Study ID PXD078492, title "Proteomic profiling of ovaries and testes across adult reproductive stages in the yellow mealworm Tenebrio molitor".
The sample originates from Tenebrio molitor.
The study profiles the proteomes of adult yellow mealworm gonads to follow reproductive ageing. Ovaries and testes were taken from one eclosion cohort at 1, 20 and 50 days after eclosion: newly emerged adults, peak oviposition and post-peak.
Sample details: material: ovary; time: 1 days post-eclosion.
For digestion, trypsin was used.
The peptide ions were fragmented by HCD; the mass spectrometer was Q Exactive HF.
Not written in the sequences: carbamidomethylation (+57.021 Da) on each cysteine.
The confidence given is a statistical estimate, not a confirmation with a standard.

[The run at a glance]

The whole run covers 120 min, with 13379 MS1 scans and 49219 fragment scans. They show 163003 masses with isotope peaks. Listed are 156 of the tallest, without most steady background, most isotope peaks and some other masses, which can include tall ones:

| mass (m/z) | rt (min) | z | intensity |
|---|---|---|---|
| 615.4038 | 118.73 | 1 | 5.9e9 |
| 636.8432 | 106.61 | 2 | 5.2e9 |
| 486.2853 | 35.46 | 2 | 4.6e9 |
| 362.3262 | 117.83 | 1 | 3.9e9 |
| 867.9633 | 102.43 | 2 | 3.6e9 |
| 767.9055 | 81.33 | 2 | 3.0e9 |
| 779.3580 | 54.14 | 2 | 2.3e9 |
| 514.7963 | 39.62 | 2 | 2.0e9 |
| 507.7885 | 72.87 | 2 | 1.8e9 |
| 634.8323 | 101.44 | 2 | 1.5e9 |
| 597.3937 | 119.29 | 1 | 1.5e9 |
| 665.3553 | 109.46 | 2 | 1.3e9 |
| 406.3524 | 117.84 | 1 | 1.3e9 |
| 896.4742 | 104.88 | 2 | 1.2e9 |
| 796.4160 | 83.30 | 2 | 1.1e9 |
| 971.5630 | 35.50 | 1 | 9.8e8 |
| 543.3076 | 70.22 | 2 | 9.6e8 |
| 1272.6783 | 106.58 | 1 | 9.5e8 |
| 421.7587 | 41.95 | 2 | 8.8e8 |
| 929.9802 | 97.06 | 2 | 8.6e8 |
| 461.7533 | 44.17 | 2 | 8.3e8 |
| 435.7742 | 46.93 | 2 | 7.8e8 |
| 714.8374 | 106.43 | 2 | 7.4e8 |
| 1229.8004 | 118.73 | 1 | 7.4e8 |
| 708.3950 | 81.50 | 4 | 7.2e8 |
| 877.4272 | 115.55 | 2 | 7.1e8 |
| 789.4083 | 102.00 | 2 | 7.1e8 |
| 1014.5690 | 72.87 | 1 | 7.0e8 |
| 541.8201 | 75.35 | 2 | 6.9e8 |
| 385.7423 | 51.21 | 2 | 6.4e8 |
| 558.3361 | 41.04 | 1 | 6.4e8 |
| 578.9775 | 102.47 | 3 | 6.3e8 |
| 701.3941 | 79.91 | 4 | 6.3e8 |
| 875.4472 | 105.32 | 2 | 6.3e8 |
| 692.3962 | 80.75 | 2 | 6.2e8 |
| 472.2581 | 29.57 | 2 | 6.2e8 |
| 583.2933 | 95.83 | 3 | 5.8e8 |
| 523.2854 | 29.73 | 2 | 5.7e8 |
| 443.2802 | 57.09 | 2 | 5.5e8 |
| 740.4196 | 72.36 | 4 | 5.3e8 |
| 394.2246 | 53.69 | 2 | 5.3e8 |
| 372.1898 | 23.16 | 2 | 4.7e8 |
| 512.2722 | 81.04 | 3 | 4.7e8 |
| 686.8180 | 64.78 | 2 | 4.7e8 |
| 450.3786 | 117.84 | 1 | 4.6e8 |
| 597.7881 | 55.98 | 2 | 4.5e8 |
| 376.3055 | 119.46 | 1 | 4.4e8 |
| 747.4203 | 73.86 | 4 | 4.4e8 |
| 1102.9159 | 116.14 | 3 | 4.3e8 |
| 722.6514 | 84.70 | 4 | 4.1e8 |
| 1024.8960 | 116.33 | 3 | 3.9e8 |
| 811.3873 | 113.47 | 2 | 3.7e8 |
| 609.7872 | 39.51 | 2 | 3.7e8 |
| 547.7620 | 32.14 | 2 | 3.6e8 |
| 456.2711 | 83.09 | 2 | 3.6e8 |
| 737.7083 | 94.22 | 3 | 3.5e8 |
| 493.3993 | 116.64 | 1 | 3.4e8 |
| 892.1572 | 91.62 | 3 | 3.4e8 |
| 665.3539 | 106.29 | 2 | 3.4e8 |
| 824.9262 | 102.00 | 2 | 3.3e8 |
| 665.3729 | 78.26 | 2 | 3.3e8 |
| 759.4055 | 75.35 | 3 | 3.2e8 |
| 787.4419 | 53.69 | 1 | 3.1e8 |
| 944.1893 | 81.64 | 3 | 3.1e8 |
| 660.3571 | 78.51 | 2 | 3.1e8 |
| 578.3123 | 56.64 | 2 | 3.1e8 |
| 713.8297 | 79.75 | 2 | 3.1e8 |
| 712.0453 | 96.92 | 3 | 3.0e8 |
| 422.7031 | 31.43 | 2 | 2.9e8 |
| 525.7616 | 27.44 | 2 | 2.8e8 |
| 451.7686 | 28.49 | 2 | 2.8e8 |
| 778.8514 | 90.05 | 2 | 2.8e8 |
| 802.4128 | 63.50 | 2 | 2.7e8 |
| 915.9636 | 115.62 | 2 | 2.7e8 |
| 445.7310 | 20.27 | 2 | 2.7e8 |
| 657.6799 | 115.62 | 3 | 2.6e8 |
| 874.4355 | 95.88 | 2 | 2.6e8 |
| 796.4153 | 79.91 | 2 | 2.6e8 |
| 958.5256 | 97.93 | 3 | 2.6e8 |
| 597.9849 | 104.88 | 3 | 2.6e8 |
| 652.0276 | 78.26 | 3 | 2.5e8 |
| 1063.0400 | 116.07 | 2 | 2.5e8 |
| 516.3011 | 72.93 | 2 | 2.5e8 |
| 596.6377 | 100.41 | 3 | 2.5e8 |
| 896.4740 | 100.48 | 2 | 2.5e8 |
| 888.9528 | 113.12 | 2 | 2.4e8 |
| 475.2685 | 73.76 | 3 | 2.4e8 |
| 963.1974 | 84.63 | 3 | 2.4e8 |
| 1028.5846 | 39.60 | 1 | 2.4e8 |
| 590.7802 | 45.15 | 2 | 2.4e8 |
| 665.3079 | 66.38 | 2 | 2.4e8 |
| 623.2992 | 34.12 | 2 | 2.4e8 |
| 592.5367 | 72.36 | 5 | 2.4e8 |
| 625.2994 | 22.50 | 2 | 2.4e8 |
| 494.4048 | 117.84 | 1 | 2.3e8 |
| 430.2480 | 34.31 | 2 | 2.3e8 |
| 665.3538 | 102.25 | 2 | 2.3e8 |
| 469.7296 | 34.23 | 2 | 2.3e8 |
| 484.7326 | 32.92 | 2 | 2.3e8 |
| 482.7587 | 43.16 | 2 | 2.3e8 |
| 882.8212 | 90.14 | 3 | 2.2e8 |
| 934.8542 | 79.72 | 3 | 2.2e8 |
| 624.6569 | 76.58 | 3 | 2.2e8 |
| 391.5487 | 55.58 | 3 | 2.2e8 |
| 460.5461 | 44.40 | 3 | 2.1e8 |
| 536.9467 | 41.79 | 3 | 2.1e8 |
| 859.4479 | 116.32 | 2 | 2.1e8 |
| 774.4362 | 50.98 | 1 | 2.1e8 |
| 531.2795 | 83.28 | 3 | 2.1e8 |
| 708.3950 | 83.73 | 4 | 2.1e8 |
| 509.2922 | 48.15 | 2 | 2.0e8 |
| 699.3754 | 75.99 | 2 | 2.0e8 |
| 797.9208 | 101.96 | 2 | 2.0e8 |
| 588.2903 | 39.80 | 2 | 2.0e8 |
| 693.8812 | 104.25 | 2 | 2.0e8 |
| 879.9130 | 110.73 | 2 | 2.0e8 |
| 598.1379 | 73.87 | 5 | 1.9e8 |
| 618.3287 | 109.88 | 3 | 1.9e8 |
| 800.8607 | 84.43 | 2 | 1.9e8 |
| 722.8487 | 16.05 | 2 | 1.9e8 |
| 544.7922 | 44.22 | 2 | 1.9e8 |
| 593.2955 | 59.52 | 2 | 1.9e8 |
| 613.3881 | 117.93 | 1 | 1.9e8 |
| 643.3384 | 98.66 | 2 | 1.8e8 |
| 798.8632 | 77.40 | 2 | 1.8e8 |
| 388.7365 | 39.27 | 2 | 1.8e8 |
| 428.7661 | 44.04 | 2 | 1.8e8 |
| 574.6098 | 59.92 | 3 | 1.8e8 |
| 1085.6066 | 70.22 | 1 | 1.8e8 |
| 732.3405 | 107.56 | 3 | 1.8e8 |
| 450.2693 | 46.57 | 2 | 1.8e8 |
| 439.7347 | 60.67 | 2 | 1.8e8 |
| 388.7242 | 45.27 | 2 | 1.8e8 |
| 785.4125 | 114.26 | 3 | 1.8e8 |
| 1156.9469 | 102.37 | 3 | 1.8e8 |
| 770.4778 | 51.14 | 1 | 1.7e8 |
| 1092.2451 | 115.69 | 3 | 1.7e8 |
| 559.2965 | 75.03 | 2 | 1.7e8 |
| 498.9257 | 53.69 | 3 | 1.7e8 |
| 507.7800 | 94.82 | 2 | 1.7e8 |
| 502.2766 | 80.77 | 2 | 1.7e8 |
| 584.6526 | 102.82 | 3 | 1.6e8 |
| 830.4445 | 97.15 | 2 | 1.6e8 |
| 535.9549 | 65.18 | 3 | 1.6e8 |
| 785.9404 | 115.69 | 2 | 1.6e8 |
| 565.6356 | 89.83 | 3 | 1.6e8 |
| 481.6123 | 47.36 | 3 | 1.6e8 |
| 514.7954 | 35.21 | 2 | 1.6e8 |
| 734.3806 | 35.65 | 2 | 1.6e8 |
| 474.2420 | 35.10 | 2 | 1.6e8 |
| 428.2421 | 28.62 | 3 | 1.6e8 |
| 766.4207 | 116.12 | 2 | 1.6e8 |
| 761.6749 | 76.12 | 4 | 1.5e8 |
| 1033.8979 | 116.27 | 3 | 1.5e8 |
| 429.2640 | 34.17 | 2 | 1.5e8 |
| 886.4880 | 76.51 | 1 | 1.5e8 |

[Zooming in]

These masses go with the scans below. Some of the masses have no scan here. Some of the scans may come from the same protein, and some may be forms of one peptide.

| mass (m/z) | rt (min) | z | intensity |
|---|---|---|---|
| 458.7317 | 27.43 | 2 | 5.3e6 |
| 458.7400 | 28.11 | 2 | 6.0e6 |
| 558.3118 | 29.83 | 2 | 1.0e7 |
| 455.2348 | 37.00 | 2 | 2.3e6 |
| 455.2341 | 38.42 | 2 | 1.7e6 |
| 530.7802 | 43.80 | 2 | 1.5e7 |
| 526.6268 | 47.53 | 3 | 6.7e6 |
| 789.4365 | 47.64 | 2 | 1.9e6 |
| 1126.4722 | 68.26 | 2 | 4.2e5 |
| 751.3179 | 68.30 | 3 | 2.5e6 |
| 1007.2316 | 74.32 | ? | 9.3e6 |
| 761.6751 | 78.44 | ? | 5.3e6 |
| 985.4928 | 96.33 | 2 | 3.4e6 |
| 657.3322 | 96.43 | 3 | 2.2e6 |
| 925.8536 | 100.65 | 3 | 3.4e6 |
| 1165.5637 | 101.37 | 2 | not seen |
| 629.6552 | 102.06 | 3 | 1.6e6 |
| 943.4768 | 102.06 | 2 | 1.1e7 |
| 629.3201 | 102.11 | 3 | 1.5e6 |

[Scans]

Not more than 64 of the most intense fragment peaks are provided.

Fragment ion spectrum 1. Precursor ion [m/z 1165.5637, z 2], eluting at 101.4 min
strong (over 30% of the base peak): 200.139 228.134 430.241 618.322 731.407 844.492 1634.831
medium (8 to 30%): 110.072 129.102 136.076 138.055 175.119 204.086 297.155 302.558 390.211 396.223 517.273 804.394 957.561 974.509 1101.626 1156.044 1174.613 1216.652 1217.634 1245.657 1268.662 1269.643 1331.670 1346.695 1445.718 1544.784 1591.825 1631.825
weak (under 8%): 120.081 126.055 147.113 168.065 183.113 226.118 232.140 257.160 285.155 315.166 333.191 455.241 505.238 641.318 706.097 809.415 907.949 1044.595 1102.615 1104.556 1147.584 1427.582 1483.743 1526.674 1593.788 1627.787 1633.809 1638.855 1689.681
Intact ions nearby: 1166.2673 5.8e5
Fragment matches:
175.12,y1
390.21,y4
505.24,y5
618.32,y6
804.39,y7
974.51,y9
1174.61,y11
1245.66,y12
1346.70,y13
1483.74,y14
1627.79,y16
1156.04,precursor-H2O++
110.07,immonium H
Sequences that fit: {"VATEDWGSHTATVGIWIDAGSR at M+1": "99%"}
From: Mitochondrial-processing peptidase subunit beta (GEV33_005656, A0A8J6HE38)

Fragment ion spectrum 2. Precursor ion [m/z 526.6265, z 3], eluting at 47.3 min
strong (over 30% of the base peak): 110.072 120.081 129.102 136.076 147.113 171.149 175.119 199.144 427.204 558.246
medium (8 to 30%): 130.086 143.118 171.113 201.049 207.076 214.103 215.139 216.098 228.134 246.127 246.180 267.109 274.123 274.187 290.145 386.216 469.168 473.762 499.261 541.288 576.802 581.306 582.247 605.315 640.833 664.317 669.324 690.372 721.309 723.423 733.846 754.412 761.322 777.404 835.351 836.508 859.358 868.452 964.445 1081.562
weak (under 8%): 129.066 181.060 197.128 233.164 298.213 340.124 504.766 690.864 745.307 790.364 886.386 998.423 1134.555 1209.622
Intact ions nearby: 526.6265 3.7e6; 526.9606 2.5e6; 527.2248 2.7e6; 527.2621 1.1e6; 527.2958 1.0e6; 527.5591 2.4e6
Fragment matches:
147.11,y1
246.18,y2
754.41,y6
868.45,y7
1081.56,y10
541.29,y10++
576.80,y11++
1209.62,y12
605.32,y12++
640.83,y13++
690.37,y14++
199.14,b2
298.21,b3
129.10,y1-H2O
130.09,y1-NH3
171.15,a2
228.13,int. VAG
110.07,immonium H
Sequences that fit: {"VVVAGAGGVNHEELVK": "99%"}
From: Mitochondrial-processing peptidase subunit beta (GEV33_005656, A0A8J6HE38)
Probably co-isolated: DSHEIYNYMHDR (3+, m/z 527.22): y1 175.12, y2 290.15, b3 340.12, y3 427.20, b4 469.17, y4 558.25, y5 721.31, y6 835.35, b7 859.36

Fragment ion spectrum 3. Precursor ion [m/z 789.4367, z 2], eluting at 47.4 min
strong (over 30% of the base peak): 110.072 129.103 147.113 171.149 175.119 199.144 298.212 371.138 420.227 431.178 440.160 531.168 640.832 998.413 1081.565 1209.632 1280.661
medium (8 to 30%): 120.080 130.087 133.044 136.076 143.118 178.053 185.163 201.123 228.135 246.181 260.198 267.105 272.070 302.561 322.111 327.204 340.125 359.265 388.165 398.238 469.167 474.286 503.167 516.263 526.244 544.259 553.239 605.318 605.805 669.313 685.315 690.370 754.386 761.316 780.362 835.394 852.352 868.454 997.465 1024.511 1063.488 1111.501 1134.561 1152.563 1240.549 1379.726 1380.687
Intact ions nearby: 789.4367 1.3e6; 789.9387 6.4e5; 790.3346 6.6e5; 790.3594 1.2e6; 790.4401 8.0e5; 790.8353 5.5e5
The same neutral mass as scan 2, in a different charge state and at about the same time. Shared peaks include scan 2's y1, y2, y7, y10, y12, y12++, y13++ and y14++.
Fragment matches:
147.11,y1
246.18,y2
359.27,y3
868.45,y7
1081.57,y10
1209.63,y12
605.32,y12++
1280.66,y13
640.83,y13++
1379.73,y14
690.37,y14++
199.14,b2
298.21,b3
129.10,y1-H2O
130.09,y1-NH3
171.15,a2
228.14,int. VAG
327.20,int. VVAG
110.07,immonium H
Sequences that fit: {"VVVAGAGGVNHEELVK": "99%"}
From: Mitochondrial-processing peptidase subunit beta (GEV33_005656, A0A8J6HE38)

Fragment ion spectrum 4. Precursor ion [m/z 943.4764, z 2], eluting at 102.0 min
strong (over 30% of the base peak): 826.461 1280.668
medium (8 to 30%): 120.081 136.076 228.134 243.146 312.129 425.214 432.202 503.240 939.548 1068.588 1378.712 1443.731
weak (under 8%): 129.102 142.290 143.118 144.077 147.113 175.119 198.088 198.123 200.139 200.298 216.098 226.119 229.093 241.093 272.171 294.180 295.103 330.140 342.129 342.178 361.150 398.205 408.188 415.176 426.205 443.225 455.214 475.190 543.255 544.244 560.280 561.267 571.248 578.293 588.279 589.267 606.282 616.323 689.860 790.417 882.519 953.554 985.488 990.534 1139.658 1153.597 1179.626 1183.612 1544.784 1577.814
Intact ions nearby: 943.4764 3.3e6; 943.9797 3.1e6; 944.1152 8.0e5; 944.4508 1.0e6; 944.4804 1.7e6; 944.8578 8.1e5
Fragment matches:
175.12,y1
432.20,y3
503.24,y4
616.32,y5
826.46,y7
939.55,y8
1068.59,y9
1183.61,y10
1280.67,y11
1443.73,y12
1544.78,y13
228.13,b2
342.18,b3
443.23,b4
415.18,y3-NH3
425.21,b4-H2O
588.28,b5-H2O
589.27,b5-NH3
200.14,a2
198.09,int. NT-H2O
216.10,int. NT
229.09,int. NN
312.13,int. NNT-H2O
330.14,int. NNT
342.13,int. PDE
455.21,int. PDEI
136.08,immonium Y
Sequences that fit: {"LNNTYPDEIPILAPCR": "99%"}
From: Mitochondrial-processing peptidase subunit beta (GEV33_005656, A0A8J6HE38)

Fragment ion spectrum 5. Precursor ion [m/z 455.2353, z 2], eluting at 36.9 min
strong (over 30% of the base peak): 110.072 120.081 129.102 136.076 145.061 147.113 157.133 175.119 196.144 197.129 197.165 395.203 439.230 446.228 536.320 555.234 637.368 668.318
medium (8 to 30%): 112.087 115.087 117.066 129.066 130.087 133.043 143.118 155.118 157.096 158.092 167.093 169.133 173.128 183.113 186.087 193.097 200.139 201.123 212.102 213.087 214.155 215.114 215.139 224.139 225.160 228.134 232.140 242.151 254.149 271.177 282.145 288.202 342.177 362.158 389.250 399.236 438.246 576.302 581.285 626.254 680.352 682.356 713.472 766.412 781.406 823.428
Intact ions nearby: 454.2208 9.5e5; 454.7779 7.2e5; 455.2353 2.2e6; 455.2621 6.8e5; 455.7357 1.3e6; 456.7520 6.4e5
Fragment matches:
175.12,y1
232.14,y2
395.20,y3
555.23,y4
668.32,y5
781.41,y6
242.15,b2
158.09,y1-NH3
215.11,y2-NH3
224.14,b2-H2O
214.16,a2
446.23,precursor-H2O++
112.09,immonium R-NH3
133.04,immonium C(cam)
136.08,immonium Y
Sequences that fit: {"QLLCYGR": "99%"}
From: Mitochondrial-processing peptidase subunit beta (GEV33_005656, A0A8J6HE38)

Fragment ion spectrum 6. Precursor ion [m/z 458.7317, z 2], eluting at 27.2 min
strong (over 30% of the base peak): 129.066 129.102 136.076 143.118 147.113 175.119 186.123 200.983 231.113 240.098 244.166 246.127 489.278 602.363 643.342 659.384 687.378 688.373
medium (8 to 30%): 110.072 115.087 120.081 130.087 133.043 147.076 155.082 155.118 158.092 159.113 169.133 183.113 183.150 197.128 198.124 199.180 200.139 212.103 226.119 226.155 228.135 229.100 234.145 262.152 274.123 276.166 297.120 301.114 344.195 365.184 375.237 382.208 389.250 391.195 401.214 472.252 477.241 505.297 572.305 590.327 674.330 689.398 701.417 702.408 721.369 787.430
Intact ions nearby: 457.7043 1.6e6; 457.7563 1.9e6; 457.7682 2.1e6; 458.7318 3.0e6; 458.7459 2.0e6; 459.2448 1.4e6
Fragment matches:
147.11,y1
244.17,y2
572.31,y5
643.34,y6
274.12,b2
129.10,y1-H2O
130.09,y1-NH3
226.16,y2-H2O
133.04,a1
246.13,a2
301.11,int. AND
Sequences that fit: {"CLANDVPK": "99%"}
From: Mitochondrial-processing peptidase subunit beta (GEV33_005656, A0A8J6HE38)

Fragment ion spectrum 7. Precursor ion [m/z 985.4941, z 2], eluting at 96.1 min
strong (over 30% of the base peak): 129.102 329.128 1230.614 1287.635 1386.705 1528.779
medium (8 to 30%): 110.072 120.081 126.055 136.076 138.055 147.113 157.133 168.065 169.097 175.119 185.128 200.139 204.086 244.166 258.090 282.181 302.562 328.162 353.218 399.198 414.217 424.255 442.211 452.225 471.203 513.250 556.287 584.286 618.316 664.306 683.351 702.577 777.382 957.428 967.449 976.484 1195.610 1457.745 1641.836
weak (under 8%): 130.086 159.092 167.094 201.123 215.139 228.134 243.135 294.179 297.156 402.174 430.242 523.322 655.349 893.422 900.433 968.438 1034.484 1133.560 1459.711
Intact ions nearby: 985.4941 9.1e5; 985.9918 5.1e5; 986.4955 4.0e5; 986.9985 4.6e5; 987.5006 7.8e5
Fragment matches:
175.12,y1
452.23,y3
664.31,y5
777.38,y6
1034.48,y8
1133.56,y9
1230.61,y10
1287.64,y11
1386.71,y12
1457.75,y13
1528.78,y14
258.09,b2
329.13,b3
442.21,b4
513.25,b5
584.29,b6
683.35,b7
414.22,a4
556.29,a6
976.48,precursor-H2O++
157.13,int. AI-CO
169.10,int. PA
185.13,int. AI
228.13,int. AVG
282.18,int. PAI
353.22,int. PAIA
424.26,int. PAIAA
523.32,int. PAIAAV
136.08,immonium Y
Sequences that fit: {"CPAIAAVGPVEQLPDYNR": "99%"}
From: Mitochondrial-processing peptidase subunit beta (GEV33_005656, A0A8J6HE38)

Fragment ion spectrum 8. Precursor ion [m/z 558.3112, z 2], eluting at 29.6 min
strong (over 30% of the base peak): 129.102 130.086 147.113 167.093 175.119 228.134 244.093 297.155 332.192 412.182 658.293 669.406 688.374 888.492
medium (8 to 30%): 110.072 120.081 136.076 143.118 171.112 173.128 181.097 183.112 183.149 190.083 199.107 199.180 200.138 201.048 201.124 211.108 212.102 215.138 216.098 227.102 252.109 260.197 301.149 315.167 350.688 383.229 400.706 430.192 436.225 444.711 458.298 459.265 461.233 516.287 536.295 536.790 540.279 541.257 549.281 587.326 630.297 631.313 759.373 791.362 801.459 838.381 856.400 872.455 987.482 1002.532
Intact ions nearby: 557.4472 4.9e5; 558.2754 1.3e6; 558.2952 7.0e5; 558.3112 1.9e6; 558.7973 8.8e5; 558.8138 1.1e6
Fragment matches:
175.12,y1
516.29,y4
587.33,y5
688.37,y6
801.46,y7
888.49,y8
1002.53,y9
228.13,b2
315.17,b3
211.11,b2-NH3
297.16,b3-H2O
200.14,a2
301.15,int. TAQ
Sequences that fit: {"INSITAQNVR": "99%"}
From: Mitochondrial-processing peptidase subunit beta (GEV33_005656, A0A8J6HE38)

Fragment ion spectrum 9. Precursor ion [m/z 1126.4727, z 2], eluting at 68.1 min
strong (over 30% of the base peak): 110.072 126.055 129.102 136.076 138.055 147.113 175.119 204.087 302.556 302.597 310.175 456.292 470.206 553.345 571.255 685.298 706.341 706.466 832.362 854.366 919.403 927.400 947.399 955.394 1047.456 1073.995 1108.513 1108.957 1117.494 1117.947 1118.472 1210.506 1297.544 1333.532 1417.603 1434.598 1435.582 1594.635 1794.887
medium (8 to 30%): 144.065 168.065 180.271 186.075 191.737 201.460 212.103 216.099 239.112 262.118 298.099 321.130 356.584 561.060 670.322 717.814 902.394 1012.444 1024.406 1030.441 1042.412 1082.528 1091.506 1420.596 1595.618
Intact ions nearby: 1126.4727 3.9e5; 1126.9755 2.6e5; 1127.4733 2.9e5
Fragment matches:
147.11,y1
310.18,y2
470.21,y3
571.26,y4
685.30,y5
832.36,y6
919.40,y7
1047.46,y8
1210.51,y9
1297.54,y10
1434.60,y11
717.81,y11++
1594.64,y12
854.37,y13++
947.40,y15++
955.39,b9
1042.41,b10
1333.53,b12
1420.60,b13
129.10,y1-H2O
1030.44,y8-NH3
1417.60,y11-NH3
212.10,b3-H2O
1024.41,b10-H2O
927.40,a9
1117.95,precursor-NH3++
216.10,int. QS
262.12,int. FN
298.10,int. CH
110.07,immonium H
136.08,immonium Y
Sequences that fit: {"ASAEGELCHSYQSFNTCYK": "99%"}
From: Mitochondrial-processing peptidase subunit beta (GEV33_005656, A0A8J6HE38)

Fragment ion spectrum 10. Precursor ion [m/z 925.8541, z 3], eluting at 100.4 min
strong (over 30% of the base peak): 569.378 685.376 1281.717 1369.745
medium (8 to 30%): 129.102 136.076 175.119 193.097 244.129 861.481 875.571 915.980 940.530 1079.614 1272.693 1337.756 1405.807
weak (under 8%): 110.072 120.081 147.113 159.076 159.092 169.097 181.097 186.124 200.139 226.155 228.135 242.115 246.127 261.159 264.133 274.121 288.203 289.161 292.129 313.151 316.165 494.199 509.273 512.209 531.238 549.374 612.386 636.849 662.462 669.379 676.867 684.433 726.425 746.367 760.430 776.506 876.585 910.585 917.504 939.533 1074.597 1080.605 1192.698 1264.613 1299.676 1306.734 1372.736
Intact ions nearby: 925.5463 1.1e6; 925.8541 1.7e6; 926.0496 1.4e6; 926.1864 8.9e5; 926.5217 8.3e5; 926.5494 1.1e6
Fragment matches:
175.12,y1
288.20,y2
760.43,y7
861.48,y8
1074.60,y10
1272.69,y12
636.85,y12++
1369.75,y13
685.38,y13++
159.08,b2
531.24,b6
1079.61,b11
1192.70,b12
1306.73,b13
1405.81,b14
676.87,y13-NH3++
242.12,b3-H2O
313.15,b4-H2O
244.13,int. TAA
509.27,int. PPTNV
549.37,int. PKPIL
662.46,int. PKPILL
Sequences that fit: {"ASTAAEPKPILLNVPPTNVTTLNSGIR at M+1": "90%"}
From: Mitochondrial-processing peptidase subunit beta (GEV33_005656, A0A8J6HE38)

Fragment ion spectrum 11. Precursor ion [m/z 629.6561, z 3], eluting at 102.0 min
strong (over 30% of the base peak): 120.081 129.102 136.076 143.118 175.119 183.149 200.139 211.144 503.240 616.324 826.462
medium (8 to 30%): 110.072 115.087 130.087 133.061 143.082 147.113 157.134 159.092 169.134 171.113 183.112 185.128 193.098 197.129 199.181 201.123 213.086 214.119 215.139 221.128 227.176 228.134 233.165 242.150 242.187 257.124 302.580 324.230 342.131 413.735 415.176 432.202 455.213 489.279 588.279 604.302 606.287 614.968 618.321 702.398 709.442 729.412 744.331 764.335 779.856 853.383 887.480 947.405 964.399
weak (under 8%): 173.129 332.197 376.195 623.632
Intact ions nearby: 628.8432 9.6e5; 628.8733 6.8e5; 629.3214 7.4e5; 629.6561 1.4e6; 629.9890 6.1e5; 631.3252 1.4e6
Fragment matches:
175.12,y1
432.20,y3
503.24,y4
616.32,y5
729.41,y6
826.46,y7
413.74,y7++
228.13,b2
606.29,b5
947.41,b8
415.18,y3-NH3
588.28,b5-H2O
200.14,a2
324.23,int. IPI
342.13,int. PDE
455.21,int. PDEI
136.08,immonium Y
Sequences that fit: {"LNNTYPDEIPILAPCR at M+1": "99%"}
From: Mitochondrial-processing peptidase subunit beta (GEV33_005656, A0A8J6HE38)

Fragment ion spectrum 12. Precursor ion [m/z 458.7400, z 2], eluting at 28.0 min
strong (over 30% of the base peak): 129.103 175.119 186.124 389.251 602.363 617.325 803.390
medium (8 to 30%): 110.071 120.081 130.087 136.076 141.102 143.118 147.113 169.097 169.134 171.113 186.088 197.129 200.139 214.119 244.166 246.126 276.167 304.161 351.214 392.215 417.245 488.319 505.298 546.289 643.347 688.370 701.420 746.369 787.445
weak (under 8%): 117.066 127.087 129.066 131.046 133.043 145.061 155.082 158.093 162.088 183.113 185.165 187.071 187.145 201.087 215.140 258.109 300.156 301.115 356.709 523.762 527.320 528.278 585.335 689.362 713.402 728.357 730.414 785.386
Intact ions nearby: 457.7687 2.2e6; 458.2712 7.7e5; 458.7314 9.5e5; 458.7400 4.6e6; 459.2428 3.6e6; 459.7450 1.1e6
Fragment matches:
175.12,y1
304.16,y2
417.25,y3
546.29,y4
617.33,y5
746.37,y6
803.39,y7
171.11,b2
300.16,b3
158.09,y1-NH3
528.28,y4-H2O
728.36,y6-H2O
785.39,y7-H2O
143.12,a2
258.11,int. GEA
Sequences that fit: {"LGEAEIER": "99%"}
From: Mitochondrial-processing peptidase subunit beta (GEV33_005656, A0A8J6HE38)

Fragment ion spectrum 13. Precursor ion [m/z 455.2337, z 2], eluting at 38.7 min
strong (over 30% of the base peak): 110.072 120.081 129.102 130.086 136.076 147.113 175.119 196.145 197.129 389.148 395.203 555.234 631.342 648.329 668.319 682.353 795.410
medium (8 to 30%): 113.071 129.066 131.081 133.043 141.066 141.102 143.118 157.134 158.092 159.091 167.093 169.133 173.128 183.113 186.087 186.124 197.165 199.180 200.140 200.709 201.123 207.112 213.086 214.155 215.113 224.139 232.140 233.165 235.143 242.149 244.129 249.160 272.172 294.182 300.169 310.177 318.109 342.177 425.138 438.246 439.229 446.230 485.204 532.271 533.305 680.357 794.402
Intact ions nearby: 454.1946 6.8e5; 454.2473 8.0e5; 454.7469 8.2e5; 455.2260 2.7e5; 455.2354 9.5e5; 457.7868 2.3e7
Same precursor as scan 5, but 2 min later. The peaks in common include that scan's b2, y1, y2, y3, y4 and y5.
Fragment matches:
175.12,y1
232.14,y2
395.20,y3
555.23,y4
668.32,y5
242.15,b2
158.09,y1-NH3
215.11,y2-NH3
224.14,b2-H2O
214.16,a2
446.23,precursor-H2O++
133.04,immonium C(cam)
136.08,immonium Y
Sequences that fit: {"QLLCYGR": "99%"}
From: Mitochondrial-processing peptidase subunit beta (GEV33_005656, A0A8J6HE38)

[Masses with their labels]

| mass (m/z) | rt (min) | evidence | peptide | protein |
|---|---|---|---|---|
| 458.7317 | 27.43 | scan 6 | CLANDVPK | Mitochondrial-processing peptidase subunit beta (A0A8J6HE38) |
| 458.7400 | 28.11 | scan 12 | LGEAEIER | Mitochondrial-processing peptidase subunit beta (A0A8J6HE38) |
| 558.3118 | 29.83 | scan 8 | INSITAQNVR | Mitochondrial-processing peptidase subunit beta (A0A8J6HE38) |
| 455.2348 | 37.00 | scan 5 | QLLCYGR | Mitochondrial-processing peptidase subunit beta (A0A8J6HE38) |
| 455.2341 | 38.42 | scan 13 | QLLCYGR | Mitochondrial-processing peptidase subunit beta (A0A8J6HE38) |
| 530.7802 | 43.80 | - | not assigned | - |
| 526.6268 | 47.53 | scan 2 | VVVAGAGGVNHEELVK | Mitochondrial-processing peptidase subunit beta (A0A8J6HE38) |
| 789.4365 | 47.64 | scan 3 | VVVAGAGGVNHEELVK | Mitochondrial-processing peptidase subunit beta (A0A8J6HE38) |
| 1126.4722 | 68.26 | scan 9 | ASAEGELCHSYQSFNTCYK | Mitochondrial-processing peptidase subunit beta (A0A8J6HE38) |
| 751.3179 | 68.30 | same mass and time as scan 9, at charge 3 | ASAEGELCHSYQSFNTCYK | Mitochondrial-processing peptidase subunit beta (A0A8J6HE38) |
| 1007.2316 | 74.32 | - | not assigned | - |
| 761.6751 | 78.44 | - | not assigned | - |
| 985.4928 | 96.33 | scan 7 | CPAIAAVGPVEQLPDYNR | Mitochondrial-processing peptidase subunit beta (A0A8J6HE38) |
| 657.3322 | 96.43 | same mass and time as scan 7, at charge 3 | CPAIAAVGPVEQLPDYNR | Mitochondrial-processing peptidase subunit beta (A0A8J6HE38) |
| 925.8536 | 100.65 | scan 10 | ASTAAEPKPILLNVPPTNVTTLNSGIR at M+1 | Mitochondrial-processing peptidase subunit beta (A0A8J6HE38) |
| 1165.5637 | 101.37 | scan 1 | VATEDWGSHTATVGIWIDAGSR at M+1 | Mitochondrial-processing peptidase subunit beta (A0A8J6HE38) |
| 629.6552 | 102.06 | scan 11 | LNNTYPDEIPILAPCR at M+1 | Mitochondrial-processing peptidase subunit beta (A0A8J6HE38) |
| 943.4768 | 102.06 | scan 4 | LNNTYPDEIPILAPCR | Mitochondrial-processing peptidase subunit beta (A0A8J6HE38) |
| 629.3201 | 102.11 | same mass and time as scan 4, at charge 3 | LNNTYPDEIPILAPCR | Mitochondrial-processing peptidase subunit beta (A0A8J6HE38) |

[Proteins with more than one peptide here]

- Scans 1, 2, 3, 4, 5, 6, 7, 8, 9, 10, 11, 12 and 13: 10 peptides of Mitochondrial-processing peptidase subunit beta (GEV33_005656, A0A8J6HE38). These scans cover residues 562-610, 665-672, 686-693, 759-774, 783-798, 860-878, 945-951, 962-971 and 982-999 of its 1077 residues.